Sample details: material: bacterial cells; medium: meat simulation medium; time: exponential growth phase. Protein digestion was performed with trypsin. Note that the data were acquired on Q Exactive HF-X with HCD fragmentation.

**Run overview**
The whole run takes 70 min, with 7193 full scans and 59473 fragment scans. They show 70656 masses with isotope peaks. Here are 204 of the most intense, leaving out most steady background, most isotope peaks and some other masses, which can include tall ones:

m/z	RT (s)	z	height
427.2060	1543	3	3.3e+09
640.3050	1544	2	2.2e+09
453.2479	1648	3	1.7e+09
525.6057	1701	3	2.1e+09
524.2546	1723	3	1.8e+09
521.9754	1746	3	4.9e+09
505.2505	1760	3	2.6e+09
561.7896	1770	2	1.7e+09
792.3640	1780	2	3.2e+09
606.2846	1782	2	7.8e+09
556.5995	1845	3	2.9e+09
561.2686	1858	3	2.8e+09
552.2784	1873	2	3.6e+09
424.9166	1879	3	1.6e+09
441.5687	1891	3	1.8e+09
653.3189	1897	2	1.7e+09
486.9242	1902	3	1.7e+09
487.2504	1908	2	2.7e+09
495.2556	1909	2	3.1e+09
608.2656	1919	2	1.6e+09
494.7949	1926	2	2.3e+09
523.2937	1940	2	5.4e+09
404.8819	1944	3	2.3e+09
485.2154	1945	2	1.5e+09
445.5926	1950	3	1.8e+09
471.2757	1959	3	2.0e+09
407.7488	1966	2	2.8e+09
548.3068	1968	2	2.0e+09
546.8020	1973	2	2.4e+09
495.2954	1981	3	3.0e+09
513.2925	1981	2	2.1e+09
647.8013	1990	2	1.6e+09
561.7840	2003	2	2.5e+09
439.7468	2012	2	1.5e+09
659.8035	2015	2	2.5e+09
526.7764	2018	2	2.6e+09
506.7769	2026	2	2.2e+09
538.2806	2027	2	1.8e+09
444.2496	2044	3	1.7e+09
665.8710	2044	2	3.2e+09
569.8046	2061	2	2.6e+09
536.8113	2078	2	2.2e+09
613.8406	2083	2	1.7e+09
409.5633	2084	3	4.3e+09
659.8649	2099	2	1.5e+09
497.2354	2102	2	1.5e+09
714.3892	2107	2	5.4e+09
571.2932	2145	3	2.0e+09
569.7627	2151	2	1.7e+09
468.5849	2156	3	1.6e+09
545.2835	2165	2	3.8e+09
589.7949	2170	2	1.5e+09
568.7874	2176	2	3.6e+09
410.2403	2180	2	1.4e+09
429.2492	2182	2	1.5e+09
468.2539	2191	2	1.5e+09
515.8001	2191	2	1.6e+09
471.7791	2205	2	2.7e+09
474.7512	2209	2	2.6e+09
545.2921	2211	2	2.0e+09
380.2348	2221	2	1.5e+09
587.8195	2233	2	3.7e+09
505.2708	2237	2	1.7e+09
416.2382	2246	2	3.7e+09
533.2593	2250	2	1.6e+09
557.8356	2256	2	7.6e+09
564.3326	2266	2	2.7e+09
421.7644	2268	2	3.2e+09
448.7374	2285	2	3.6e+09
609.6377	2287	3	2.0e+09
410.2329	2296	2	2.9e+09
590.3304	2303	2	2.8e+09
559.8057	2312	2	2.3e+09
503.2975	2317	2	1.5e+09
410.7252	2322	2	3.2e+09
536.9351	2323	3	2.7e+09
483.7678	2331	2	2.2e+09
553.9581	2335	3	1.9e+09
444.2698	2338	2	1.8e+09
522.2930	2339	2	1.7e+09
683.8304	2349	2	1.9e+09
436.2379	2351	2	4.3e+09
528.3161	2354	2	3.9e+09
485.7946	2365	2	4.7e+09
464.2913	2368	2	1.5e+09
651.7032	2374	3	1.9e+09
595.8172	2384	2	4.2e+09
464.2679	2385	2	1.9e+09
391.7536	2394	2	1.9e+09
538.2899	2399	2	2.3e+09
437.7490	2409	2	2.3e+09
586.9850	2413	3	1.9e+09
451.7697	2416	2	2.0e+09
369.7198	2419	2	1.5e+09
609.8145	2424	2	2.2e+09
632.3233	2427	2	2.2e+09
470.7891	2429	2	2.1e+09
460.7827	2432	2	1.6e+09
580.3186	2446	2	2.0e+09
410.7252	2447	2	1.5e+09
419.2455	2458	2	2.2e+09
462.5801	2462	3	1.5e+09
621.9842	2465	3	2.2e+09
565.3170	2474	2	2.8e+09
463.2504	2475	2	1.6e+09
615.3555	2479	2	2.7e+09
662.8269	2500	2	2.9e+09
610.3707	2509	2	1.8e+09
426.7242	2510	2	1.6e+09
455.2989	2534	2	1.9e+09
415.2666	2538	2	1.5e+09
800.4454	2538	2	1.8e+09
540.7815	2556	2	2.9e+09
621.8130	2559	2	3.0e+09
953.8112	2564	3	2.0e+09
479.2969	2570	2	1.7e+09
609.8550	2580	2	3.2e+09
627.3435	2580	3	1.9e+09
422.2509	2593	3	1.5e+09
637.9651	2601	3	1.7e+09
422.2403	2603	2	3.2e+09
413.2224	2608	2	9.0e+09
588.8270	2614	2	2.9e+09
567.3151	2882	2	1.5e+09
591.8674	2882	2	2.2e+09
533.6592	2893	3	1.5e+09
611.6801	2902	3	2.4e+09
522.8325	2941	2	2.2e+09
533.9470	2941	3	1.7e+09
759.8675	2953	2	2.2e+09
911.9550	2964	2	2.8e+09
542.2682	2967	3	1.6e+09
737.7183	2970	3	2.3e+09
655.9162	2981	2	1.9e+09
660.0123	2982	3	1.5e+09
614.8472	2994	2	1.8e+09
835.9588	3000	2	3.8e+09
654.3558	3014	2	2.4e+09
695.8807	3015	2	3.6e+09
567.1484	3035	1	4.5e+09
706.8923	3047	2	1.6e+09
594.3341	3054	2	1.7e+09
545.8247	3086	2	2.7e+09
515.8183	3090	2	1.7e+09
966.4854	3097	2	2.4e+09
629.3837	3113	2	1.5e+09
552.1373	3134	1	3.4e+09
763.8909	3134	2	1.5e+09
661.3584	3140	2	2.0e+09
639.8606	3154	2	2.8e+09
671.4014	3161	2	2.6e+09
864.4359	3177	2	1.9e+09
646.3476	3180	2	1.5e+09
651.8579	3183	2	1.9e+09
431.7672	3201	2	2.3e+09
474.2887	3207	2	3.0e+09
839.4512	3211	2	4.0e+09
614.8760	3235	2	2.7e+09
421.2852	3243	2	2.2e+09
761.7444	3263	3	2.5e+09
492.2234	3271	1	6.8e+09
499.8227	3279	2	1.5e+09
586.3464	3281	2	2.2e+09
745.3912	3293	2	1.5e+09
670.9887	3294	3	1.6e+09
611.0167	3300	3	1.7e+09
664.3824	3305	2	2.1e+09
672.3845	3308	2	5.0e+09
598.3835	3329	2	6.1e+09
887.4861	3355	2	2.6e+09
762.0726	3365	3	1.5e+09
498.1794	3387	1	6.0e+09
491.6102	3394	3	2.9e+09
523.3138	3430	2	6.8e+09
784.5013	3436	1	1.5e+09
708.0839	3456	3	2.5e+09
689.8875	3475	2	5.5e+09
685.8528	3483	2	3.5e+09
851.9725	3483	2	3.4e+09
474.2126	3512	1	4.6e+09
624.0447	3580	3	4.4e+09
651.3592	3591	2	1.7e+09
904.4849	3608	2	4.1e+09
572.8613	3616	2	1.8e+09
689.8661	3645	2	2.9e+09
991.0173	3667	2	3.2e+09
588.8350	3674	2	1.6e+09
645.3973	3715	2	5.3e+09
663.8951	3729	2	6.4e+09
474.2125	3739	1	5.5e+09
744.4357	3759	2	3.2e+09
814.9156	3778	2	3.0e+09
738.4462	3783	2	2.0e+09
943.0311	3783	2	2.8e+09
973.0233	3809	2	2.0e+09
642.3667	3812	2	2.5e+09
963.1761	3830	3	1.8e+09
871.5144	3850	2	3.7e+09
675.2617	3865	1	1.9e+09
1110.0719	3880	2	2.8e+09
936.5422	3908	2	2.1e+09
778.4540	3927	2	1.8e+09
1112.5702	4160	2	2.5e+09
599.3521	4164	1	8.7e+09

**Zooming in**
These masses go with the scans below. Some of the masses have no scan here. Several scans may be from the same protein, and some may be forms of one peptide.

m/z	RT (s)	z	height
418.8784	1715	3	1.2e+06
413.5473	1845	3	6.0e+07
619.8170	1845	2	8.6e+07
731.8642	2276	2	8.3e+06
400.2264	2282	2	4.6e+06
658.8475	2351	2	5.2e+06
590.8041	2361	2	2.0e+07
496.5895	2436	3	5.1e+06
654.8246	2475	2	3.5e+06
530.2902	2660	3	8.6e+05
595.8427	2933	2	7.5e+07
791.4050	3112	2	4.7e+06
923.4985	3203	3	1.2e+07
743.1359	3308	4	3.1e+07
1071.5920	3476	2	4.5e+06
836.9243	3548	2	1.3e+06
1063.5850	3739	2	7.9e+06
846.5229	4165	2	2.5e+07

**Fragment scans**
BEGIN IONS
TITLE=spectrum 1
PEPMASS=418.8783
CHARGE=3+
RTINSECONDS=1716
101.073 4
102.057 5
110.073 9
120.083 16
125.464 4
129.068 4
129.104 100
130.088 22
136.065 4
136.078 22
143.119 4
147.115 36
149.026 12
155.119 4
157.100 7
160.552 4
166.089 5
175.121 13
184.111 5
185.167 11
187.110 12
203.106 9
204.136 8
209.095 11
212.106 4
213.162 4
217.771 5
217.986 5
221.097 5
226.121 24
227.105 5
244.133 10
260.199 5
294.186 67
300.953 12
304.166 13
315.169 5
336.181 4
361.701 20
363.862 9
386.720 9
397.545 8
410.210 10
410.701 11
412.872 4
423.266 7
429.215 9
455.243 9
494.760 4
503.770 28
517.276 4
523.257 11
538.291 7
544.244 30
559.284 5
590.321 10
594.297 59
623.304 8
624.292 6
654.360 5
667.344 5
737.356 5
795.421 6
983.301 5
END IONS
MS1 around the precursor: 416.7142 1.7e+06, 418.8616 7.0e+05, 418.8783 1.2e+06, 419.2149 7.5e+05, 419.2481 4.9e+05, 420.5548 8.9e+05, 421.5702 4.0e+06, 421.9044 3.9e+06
Possible sequences:
* M(+15.99)TPNKEDYLK, 0.99
Annotated peaks:
129.10: y_1-H2O
147.12: y_1
503.77: y_8 2+
136.08: immonium Y
130.09: y_1-NH3
455.24: y_7 2+
397.55: parent-CH4SO 3+
538.29: y_4
423.27: y_3
795.42: y_6
102.06: immonium E
260.20: y_2
667.34: y_5
221.10: a_2
336.18: y_8 3+
412.87: parent-H2O 3+
494.76: y_8-H2O 2+

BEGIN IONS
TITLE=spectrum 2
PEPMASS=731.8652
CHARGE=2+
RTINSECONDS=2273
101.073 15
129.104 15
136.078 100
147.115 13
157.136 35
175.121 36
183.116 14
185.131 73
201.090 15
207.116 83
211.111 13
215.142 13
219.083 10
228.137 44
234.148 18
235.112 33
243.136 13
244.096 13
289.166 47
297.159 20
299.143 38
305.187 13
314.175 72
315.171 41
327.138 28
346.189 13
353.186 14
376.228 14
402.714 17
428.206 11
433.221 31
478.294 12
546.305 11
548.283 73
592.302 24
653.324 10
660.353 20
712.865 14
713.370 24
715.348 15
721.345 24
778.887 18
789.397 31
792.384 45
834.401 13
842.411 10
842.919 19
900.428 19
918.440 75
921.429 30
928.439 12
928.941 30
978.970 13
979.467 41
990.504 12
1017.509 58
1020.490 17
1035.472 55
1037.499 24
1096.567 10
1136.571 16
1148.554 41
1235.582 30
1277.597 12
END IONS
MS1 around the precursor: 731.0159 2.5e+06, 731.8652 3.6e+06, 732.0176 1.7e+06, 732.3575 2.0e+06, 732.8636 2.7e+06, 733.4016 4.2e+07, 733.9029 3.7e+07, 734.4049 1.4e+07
Possible sequences:
* LNSMVEENISGNR, 0.99
Annotated peaks:
918.44: y_8
1017.51: y_9
289.17: y_2
228.14: b_2
1148.55: y_10
315.17: b_3
175.12: y_1
789.40: y_7
433.22: y_4
1235.58: y_11
660.35: y_6
297.16: b_3-H2O
900.43: y_8-H2O
346.19: y_3
211.11: b_2-NH3
428.21: b_4-H2O
546.31: y_5
Further peaks fit a co-eluting peptide: LAELNEAESEAASK/2 at m/z 731.37, with y_1 147.12, b_2 185.13, y_2 234.15, y_3 305.19, b_3 314.18, y_6 592.30, y_7 721.35, y_8 792.38, y_9 921.43, y_10 1035.47, y_12 1277.60

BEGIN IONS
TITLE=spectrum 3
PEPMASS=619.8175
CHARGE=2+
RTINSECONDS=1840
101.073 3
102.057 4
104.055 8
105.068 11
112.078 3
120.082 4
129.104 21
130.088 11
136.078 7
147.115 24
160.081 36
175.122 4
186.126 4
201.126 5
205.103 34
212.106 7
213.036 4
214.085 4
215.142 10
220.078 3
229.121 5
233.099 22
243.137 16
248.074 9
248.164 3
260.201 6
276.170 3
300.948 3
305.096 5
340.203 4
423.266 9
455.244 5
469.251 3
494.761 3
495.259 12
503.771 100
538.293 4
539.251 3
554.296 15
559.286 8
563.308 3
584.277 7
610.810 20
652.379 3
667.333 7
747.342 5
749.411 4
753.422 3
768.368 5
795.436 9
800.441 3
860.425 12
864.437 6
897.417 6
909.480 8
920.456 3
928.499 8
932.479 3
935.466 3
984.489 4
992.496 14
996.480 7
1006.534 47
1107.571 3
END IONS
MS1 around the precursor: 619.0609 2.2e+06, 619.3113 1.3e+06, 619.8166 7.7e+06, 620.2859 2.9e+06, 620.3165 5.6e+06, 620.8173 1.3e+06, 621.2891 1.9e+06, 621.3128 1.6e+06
Relative to scan 1, this peptide measures about 15.99 Da lighter. The peaks in common include that scan's y_1, y_2, y_3, y_4, y_5, y_6, y_7 2+ and y_8 2+.
Possible sequences:
* MTPNKEDYLK, 0.99
Annotated peaks:
503.77: y_8 2+
1006.53: y_8
205.10: a_2
147.12: y_1
233.10: b_2
129.10: y_1-H2O
610.81: parent-H2O 2+
554.30: y_9 2+
495.26: y_8-NH3 2+
130.09: y_1-NH3
795.44: y_6
423.27: y_3
909.48: y_7
104.06: immonium M
667.33: y_5
212.11: int(PN)
136.08: immonium Y
584.28: int(PNKED)
260.20: y_2
747.34: int(PNKEDY)
455.24: y_7 2+
538.29: y_4
102.06: immonium E
340.20: int(PNK)
494.76: y_8-H2O 2+
469.25: int(PNKE)
Further peaks fit a co-eluting peptide: SC(+57.02)GADSVM(+15.99)IQR/2 at m/z 620.29, with y_1 175.12, b_2 248.07, b_3 305.10, y_4 563.31, y_6 749.41, y_7 864.44, y_9 992.50

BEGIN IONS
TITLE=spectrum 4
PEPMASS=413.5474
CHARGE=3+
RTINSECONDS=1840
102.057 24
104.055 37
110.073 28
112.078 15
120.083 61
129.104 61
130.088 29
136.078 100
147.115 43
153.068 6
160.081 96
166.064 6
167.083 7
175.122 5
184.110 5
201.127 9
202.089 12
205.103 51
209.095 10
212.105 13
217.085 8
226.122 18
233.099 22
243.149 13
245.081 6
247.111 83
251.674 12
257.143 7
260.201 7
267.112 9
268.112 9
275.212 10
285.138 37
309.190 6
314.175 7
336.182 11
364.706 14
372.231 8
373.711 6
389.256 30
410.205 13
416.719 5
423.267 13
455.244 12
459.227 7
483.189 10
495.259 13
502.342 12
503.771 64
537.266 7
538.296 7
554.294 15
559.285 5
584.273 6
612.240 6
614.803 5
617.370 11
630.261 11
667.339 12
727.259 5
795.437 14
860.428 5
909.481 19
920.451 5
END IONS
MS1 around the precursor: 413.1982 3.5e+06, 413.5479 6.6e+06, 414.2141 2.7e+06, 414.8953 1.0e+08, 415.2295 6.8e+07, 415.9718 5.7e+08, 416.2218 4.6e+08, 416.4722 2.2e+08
The same neutral mass as scan 3, in a different charge state and at about the same time. The peaks in common include scan 3's y_3, y_4, y_5, y_6, y_7, y_7 2+, y_8 2+ and y_9 2+.
Possible sequences:
* MTPNKEDYLK, 0.99
Annotated peaks:
136.08: immonium Y
503.77: y_8 2+
129.10: y_1-H2O
205.10: a_2
147.12: y_1
104.06: immonium M
130.09: y_1-NH3
102.06: immonium E
233.10: b_2
909.48: y_7
554.29: y_9 2+
795.44: y_6
495.26: y_8-NH3 2+
423.27: y_3
667.34: y_5
455.24: y_7 2+
336.18: y_8 3+
260.20: y_2
538.30: y_4
584.27: int(PNKED)

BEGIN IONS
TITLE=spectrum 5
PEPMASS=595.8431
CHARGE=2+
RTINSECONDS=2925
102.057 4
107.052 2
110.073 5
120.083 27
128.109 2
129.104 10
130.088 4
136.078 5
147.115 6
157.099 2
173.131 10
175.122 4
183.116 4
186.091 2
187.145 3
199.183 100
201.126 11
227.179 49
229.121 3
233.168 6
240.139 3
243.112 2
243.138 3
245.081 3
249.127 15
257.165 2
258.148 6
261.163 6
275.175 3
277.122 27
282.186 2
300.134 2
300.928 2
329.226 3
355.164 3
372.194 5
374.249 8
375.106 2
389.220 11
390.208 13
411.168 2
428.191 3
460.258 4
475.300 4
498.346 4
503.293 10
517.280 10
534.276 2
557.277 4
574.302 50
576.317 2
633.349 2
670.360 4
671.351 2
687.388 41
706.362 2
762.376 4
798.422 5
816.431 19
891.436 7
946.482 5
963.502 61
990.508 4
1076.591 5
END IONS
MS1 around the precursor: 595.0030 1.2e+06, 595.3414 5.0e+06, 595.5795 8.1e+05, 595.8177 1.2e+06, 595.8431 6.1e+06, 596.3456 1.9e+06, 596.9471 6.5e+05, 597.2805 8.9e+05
Possible sequences:
* IIFELGGANQK isolated at M+1, 0.99
Annotated peaks:
199.18: a_2
963.50: y_9
574.30: y_6
227.18: b_2
687.39: y_7
277.12: int(FE)
120.08: immonium F
816.43: y_8
249.13: int(FE-CO)
390.21: int(IFE)
389.22: y_3
129.10: y_1-H2O
503.29: b_4
517.28: y_5
374.25: b_3
147.12: y_1
233.17: int(IF-CO)
261.16: int(IF)
258.15: y_2-NH3
1076.59: y_10
946.48: y_9-NH3
798.42: y_8-H2O
372.19: y_3-NH3
670.36: y_7-NH3
557.28: y_6-NH3
475.30: a_4
130.09: y_1-NH3
460.26: y_4
102.06: immonium E
275.18: y_2
243.14: int(EL)
257.17: y_2-H2O
243.11: int(NQ)
186.09: int(AN)
300.13: int(GGAN)

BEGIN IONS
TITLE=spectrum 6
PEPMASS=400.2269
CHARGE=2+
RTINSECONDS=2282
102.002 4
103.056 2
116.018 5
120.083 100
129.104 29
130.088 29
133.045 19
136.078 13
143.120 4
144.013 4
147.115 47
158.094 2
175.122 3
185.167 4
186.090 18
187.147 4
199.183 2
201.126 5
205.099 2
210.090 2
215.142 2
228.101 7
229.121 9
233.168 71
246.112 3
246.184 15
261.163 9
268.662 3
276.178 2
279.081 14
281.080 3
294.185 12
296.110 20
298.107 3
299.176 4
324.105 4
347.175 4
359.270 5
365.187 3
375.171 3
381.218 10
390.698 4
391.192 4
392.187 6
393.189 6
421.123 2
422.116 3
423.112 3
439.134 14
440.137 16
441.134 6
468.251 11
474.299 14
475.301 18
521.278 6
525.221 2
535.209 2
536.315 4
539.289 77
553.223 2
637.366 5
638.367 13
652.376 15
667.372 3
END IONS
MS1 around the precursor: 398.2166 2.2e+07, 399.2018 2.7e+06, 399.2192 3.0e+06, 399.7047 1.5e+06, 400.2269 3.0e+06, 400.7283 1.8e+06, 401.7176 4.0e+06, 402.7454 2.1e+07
Possible sequences:
* FIASSFK, 0.99
Annotated peaks:
120.08: immonium F
539.29: y_5
233.17: a_2
147.12: y_1
129.10: y_1-H2O
130.09: y_1-NH3
652.38: y_6
294.19: y_2
468.25: y_4
381.22: y_3
261.16: b_2
228.10: int(ASS-H2O)
521.28: y_5-H2O
246.11: int(ASS)

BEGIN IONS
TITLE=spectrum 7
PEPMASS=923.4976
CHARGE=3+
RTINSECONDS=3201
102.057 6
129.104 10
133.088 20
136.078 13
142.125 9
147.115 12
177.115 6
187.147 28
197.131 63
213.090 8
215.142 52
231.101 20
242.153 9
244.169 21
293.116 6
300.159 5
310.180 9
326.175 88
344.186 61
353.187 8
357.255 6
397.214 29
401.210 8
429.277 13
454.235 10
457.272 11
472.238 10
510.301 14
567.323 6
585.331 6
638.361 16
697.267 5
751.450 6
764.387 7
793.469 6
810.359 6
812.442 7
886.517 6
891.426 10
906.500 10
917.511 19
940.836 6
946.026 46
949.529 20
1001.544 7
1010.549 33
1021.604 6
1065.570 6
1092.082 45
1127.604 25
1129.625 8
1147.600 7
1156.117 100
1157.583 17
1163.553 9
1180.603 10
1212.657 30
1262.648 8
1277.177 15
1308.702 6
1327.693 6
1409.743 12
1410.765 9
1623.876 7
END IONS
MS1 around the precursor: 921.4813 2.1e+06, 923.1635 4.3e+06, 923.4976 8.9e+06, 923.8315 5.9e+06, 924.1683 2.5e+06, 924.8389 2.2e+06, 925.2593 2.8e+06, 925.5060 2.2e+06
Possible sequences:
* ITEIGAYEGPITLTKDDQAIQISYK isolated at M+1, 0.99
Annotated peaks:
1156.12: y_21 2+
326.18: b_3-H2O
197.13: b_2-H2O
344.19: b_3
215.14: b_2
946.03: y_17 2+
1092.08: y_19 2+
1010.55: y_18 2+
1212.66: y_22 2+
397.21: y_3
187.15: a_2
1127.60: y_20 2+
231.10: int(TE)
917.51: y_16 2+
638.36: y_5
1277.18: y_23 2+
510.30: y_4
136.08: immonium Y
429.28: a_4
1409.74: y_12
147.12: y_1
457.27: b_4
129.10: y_1-H2O
1180.60: y_10
310.18: y_2
242.15: int(IQ)
213.09: int(TE-H2O)
401.21: int(TEIG)
1001.54: y_18-H2O 2+
812.44: y_14 2+
1147.60: y_21-NH3 2+
1623.88: y_14
585.33: b_6
102.06: immonium E
293.12: int(YE)
1065.57: y_9
1308.70: y_11
1327.69: y_24 2+
567.32: b_6-H2O
751.45: y_6
300.16: int(EIG)

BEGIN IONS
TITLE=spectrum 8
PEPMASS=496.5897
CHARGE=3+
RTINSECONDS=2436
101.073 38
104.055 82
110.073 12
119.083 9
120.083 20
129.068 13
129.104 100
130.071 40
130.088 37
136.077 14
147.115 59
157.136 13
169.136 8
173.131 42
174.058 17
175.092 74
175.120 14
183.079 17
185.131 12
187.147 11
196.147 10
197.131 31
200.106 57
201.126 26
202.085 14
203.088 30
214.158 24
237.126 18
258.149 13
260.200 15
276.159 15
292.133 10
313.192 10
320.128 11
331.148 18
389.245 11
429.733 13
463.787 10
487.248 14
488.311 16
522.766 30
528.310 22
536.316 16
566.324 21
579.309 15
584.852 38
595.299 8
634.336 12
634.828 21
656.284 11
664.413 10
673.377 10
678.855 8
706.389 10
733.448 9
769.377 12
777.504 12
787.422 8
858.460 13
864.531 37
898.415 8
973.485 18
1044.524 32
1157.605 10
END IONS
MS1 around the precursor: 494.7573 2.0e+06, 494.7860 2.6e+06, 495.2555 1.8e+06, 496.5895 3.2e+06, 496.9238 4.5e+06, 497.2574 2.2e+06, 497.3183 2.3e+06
Possible sequences:
* MAQIADANHFIEK, 0.99
Annotated peaks:
129.10: y_1-H2O
104.06: immonium M
175.09: a_2
147.12: y_1
200.11: int(AQ)
130.07: y_2-NH3 2+
101.07: immonium Q
130.09: y_1-NH3
1044.52: y_9
522.77: y_9 2+
203.09: b_2
634.83: y_11-NH3 2+
120.08: immonium F
331.15: b_3
973.49: y_8
536.32: y_4
579.31: y_10 2+
276.16: y_2
487.25: y_8 2+
258.15: y_2-H2O
157.14: int(IA-CO)
429.73: y_7 2+
858.46: y_7
110.07: immonium H
185.13: int(IA)
634.34: y_11-H2O 2+
389.25: y_3
673.38: y_5
313.19: int(AQI)
1157.61: y_10
678.86: y_12 2+
787.42: y_6

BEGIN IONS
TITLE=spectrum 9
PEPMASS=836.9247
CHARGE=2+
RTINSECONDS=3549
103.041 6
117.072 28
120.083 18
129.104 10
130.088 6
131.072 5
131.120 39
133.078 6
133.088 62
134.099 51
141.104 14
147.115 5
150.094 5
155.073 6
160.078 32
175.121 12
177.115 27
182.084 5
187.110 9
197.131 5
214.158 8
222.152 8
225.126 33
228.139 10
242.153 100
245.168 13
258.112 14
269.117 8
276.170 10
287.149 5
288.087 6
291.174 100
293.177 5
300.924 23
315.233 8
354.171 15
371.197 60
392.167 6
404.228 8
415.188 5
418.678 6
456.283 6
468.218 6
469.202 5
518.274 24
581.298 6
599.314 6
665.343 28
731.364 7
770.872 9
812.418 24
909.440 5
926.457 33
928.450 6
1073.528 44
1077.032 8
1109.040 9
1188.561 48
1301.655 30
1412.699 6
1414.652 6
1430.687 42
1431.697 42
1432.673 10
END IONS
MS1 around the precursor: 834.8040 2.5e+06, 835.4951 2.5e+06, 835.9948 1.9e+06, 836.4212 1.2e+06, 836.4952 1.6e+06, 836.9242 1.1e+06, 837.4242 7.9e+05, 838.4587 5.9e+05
Possible sequences:
* LQELDFNFFNQTR isolated at M+1, 0.99
Annotated peaks:
242.15: b_2
371.20: b_3
1188.56: y_9
1073.53: y_8
1431.70: y_11 iso1
1430.69: y_11
225.13: b_2-NH3
926.46: y_7
1301.66: y_10
665.34: y_5
812.42: y_6
518.27: y_4
120.08: immonium F
354.17: b_3-NH3
258.11: int(QE)
175.12: y_1
276.17: y_2
770.87: y_12-H2O 2+
404.23: y_3
214.16: a_2
599.31: b_5
581.30: b_5-H2O
909.44: y_7-NH3

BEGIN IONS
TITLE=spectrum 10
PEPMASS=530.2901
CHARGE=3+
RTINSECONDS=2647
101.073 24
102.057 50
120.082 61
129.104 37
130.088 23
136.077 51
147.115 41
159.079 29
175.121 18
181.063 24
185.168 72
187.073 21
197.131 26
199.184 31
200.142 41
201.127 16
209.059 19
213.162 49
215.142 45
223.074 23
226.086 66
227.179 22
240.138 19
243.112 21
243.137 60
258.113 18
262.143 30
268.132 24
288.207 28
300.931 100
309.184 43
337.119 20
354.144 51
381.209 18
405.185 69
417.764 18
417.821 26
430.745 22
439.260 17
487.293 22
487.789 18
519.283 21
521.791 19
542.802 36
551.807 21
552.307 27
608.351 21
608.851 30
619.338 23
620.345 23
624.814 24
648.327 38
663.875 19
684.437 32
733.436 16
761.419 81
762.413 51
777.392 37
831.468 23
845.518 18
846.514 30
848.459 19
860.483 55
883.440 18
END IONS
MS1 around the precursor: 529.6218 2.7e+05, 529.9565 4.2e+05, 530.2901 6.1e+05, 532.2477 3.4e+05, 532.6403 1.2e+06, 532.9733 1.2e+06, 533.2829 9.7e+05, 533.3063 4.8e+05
Possible sequences: no reliable match

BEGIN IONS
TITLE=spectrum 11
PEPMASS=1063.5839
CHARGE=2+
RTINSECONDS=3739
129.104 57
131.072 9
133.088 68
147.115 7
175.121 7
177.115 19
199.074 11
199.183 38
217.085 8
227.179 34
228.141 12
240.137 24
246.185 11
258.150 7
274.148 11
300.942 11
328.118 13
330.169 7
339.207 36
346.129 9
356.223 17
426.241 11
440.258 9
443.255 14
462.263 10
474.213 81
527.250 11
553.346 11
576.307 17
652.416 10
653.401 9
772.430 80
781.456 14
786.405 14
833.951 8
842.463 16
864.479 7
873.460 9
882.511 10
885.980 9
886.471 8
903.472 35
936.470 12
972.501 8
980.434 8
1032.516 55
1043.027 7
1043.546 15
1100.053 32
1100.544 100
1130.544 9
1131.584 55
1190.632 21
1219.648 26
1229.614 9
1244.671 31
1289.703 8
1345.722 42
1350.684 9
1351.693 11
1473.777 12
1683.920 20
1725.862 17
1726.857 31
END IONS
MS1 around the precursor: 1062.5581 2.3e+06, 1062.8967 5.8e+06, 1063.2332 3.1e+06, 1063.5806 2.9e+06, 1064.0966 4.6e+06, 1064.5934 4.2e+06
Possible sequences:
* IIESPLQTLVEMPVNTDVK, 0.90
Annotated peaks:
772.43: y_7
129.10: y_1-H2O
1131.58: y_10
1032.52: y_9
1345.72: y_12
199.18: a_2
339.21: int(PLQ)
903.47: y_8
227.18: b_2
1244.67: y_11
1683.92: y_15
356.22: b_3
576.31: y_5
842.46: y_15 2+
443.26: b_4
781.46: b_7
1473.78: y_13
527.25: int(PVNTD)
199.07: int(ES-H2O)
246.19: y_2
426.24: int(SPLQ)
553.35: int(PLQTL)
462.26: y_4
882.51: b_8
652.42: int(PLQTLV)
440.26: int(PLQT)
653.40: b_6
885.98: y_16 2+
217.09: int(ES)
833.95: y_15-NH3 2+
147.12: y_1
330.17: int(IES)

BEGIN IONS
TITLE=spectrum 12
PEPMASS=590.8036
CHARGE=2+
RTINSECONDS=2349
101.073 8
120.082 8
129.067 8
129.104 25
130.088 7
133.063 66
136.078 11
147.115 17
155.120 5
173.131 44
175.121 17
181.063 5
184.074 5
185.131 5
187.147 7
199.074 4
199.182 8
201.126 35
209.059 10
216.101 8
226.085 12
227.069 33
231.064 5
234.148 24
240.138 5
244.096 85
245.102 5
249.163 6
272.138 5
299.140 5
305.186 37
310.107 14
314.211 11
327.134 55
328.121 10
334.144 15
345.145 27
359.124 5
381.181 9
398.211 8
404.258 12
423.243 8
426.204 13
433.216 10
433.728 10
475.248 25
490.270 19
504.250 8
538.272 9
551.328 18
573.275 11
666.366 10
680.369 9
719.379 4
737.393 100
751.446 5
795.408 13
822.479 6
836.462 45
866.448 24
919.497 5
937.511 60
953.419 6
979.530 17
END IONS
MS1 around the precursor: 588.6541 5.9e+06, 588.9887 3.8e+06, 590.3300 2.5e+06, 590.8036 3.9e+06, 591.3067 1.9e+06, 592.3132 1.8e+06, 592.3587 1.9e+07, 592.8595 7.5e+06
Possible sequences:
* DDQAIQISYK, 0.90
Annotated peaks:
129.10: y_1-H2O
147.12: y_1
136.08: immonium Y
101.07: immonium Q
130.09: y_1-NH3
822.48: y_7
359.12: b_3
751.45: y_6
231.06: b_2
Further peaks fit a co-eluting peptide: SLLAEKDFTR/2 at m/z 590.33, with y_1 175.12, b_2 201.13, b_3 314.21, y_3 423.24, y_4 538.27, y_5 666.37, y_6 795.41, y_7 866.45, y_8 979.53

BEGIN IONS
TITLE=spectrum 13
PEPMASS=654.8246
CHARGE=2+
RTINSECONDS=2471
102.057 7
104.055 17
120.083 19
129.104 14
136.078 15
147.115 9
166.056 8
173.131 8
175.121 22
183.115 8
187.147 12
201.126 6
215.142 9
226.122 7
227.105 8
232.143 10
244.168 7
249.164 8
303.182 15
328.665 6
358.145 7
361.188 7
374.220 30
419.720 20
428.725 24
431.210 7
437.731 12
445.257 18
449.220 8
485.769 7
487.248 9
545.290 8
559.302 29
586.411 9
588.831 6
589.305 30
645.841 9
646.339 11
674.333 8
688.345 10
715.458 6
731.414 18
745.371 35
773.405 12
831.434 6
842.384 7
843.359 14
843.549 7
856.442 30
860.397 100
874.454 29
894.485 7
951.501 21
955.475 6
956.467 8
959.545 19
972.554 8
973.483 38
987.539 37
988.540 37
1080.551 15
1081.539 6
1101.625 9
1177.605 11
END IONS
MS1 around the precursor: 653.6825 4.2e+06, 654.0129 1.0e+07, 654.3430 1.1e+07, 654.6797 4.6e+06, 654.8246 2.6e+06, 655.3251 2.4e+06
Possible sequences:
* MPEGYGTIVGER, 0.99
Annotated peaks:
589.31: y_11 2+
175.12: y_1
951.50: y_9
731.41: y_7
104.06: immonium M
136.08: immonium Y
1080.55: y_10
1177.61: y_11
102.06: immonium E
894.49: y_8
358.15: b_3
361.19: y_3

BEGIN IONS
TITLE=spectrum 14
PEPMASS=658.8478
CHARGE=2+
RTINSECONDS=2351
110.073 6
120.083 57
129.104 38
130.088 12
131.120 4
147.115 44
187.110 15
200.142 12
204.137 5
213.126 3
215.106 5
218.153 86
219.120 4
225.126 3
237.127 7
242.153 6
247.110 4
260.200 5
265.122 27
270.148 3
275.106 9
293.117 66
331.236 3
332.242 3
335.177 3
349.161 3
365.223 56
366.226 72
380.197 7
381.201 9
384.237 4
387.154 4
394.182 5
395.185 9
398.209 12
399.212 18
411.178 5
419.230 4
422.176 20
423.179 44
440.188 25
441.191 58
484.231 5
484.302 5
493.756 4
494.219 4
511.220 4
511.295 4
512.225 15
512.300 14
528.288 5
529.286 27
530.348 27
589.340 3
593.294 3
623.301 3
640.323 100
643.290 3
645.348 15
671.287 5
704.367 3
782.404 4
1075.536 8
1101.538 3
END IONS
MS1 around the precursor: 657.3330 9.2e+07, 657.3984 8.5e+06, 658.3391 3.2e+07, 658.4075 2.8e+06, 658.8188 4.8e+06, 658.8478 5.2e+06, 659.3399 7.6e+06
Possible sequences:
* IQEELDGITGNK, 0.70
* anything else, 0.30
Annotated peaks:
147.12: y_1
129.10: y_1-H2O
130.09: y_1-NH3
1075.54: y_10
242.15: b_2
419.23: y_4
589.34: y_6
704.37: y_7
225.13: b_2-NH3
593.29: y_11-H2O 2+
Further peaks fit a co-eluting peptide: DVDGFHPVNMGK/2 at m/z 658.32, with y_2 204.14, b_2 215.11, y_3 335.18, b_4 387.15, y_6 645.35, b_6 671.29, y_7 782.40

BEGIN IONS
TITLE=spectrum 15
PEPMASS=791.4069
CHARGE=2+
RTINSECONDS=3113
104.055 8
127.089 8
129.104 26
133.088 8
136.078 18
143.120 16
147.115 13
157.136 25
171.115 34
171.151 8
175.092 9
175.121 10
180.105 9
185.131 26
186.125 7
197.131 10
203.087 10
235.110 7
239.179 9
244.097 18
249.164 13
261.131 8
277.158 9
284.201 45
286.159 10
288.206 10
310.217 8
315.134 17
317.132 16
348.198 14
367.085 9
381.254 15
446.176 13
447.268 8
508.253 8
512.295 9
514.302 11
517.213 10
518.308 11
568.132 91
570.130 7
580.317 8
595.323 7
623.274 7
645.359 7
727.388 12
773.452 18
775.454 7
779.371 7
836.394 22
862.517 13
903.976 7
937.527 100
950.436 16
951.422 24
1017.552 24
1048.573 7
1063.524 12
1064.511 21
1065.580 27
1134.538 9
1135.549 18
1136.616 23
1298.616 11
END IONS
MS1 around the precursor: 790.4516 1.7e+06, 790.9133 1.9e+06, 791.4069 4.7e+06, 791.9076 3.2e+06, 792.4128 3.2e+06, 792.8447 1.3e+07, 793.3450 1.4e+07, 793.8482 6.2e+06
Possible sequences:
* MANEAQPIFYEIR, 0.90
Annotated peaks:
937.53: y_7
1065.58: y_8
1136.62: y_9
136.08: immonium Y
315.13: int(ANE)
317.13: b_3
446.18: b_4
727.39: y_5
175.12: y_1
288.21: y_2
203.09: b_2
517.21: b_5
175.09: a_2
104.06: immonium M
580.32: y_4

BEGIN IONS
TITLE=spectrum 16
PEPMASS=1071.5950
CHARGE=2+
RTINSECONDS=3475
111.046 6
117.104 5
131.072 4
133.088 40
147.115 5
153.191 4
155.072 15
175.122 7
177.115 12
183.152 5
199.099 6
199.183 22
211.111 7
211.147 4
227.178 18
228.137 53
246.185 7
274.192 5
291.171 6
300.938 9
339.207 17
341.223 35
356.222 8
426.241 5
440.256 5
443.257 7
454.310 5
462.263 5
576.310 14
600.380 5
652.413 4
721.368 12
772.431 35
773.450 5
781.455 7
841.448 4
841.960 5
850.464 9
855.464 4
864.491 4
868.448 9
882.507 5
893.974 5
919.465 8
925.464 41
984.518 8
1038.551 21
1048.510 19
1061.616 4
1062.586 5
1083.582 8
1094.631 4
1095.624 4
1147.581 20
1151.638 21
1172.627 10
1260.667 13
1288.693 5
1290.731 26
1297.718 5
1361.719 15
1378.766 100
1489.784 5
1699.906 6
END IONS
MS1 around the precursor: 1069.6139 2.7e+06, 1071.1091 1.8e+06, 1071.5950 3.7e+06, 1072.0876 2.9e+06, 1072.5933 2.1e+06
Relative to scan 11, the neutral mass is about 16.02 Da heavier. The peaks in common include scan 11's b_4, b_7, b_8, y_1, y_2, y_4, y_5 and y_7. Moved by the same mass, divided by the ion's charge: that scan's y_11 to 1260.67, y_12 to 1361.72, y_13 to 1489.78, y_15 to 1699.91, y_15 2+ to 850.46.
Possible sequences:
* IIESPLQTLVEM(+15.99)PVNTDVK, 0.90
Annotated peaks:
772.43: y_7
199.18: a_2
1147.58: y_10
1048.51: y_9
227.18: b_2
339.21: int(PLQ)
1361.72: y_12
576.31: y_5
1260.67: y_11
850.46: y_15 2+
919.47: y_8
356.22: b_3
1083.58: y_10-CH4SO
984.52: y_9-CH4SO
781.46: b_7
246.19: y_2
443.26: b_4
1699.91: y_15
893.97: y_16 2+
882.51: b_8
147.12: y_1
1489.78: y_13
462.26: y_4
426.24: int(SPLQ)
1297.72: y_12-CH4SO
1062.59: parent-H2O 2+
440.26: int(PLQT)
864.49: b_8-H2O
855.46: y_8-CH4SO
652.41: int(PLQTLV)
841.45: y_15-H2O 2+

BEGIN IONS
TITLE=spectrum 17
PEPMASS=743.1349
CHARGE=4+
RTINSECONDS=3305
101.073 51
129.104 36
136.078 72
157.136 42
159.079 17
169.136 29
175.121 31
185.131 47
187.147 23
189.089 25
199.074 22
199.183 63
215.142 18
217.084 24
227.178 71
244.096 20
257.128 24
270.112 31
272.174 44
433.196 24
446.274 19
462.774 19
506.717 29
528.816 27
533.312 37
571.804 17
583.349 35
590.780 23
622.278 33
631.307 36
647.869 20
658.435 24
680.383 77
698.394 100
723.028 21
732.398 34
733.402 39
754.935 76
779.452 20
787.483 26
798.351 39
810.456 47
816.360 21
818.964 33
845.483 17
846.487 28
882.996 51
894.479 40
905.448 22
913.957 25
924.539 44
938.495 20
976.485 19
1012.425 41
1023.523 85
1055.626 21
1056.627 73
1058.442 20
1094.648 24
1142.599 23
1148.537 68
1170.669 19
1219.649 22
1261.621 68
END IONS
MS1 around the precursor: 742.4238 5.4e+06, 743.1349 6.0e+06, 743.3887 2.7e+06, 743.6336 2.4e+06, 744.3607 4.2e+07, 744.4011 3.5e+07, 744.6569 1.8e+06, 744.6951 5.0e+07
Possible sequences:
* EGYIDHTPYQGAQLTEAGLHEASILVR isolated at M+1, 0.85
* anything else, 0.15
Annotated peaks:
698.39: y_13 2+
754.94: y_14 2+
136.08: immonium Y
883.00: y_17 2+
101.07: immonium Q
810.46: y_15-NH3 2+
924.54: y_8
798.35: b_7-H2O
583.35: y_11 2+
818.96: y_15 2+
622.28: b_11-H2O 2+
175.12: y_1
787.48: y_7
257.13: int(QGA)
1094.65: y_10
658.44: y_6
816.36: b_7
647.87: y_12 2+
462.77: y_8 2+
159.08: a_2
845.48: y_16-H2O 2+

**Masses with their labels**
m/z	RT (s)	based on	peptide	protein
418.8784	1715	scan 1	M(+15.99)TPNKEDYLK	Manganese transport regulator (A0A2R8A1G0)
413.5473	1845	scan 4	MTPNKEDYLK	Manganese transport regulator (A0A2R8A1G0)
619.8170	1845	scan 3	MTPNKEDYLK	Manganese transport regulator (A0A2R8A1G0)
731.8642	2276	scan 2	LNSMVEENISGNR	Multidrug ABC transporter ATP-binding protein (A0A7Z8D089)
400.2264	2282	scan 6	FIASSFK	Multidrug ABC transporter ATP-binding protein (A0A7Z8D089)
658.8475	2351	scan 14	IQEELDGITGNK (uncertain)	Multidrug ABC transporter ATP-binding protein (A0A7Z8D089), if the peptide is right
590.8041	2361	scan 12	DDQAIQISYK	Manganese transport regulator (A0A2R8A1G0)
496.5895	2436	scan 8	MAQIADANHFIEK	Multidrug ABC transporter ATP-binding protein (A0A7Z8D089)
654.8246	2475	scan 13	MPEGYGTIVGER	Multidrug ABC transporter ATP-binding protein (A0A7Z8D089)
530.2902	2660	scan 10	not assigned	-
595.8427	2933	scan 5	IIFELGGANQK isolated at M+1	Manganese transport regulator (A0A2R8A1G0)
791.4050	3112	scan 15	MANEAQPIFYEIR	Multidrug ABC transporter ATP-binding protein (A0A7Z8D089)
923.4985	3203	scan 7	ITEIGAYEGPITLTKDDQAIQISYK isolated at M+1	Manganese transport regulator (A0A2R8A1G0)
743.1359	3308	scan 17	EGYIDHTPYQGAQLTEAGLHEASILVR isolated at M+1	Manganese transport regulator (A0A2R8A1G0)
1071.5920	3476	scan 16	IIESPLQTLVEM(+15.99)PVNTDVK	Manganese transport regulator (A0A2R8A1G0)
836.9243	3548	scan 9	LQELDFNFFNQTR isolated at M+1	Multidrug ABC transporter ATP-binding protein (A0A7Z8D089)
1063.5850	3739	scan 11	IIESPLQTLVEMPVNTDVK	Manganese transport regulator (A0A2R8A1G0)
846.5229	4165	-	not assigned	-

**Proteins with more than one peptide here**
- Scans 1, 3, 4, 5, 7, 11, 12, 16 and 17: 6 peptides of Manganese transport regulator (CKN69_12375, A0A2R8A1G0). These scans cover residues 1-21, 48-74, 136-154 and 181-205 of its 215 residues.
- Scans 2, 6, 8, 9, 13 and 15: 6 peptides of Multidrug ABC transporter ATP-binding protein (CKN69_03995, A0A7Z8D089). These scans cover residues 99-111, 176-188, 194-206, 302-308 and 445-469 of its 586 residues. Scan 14 may belong here too.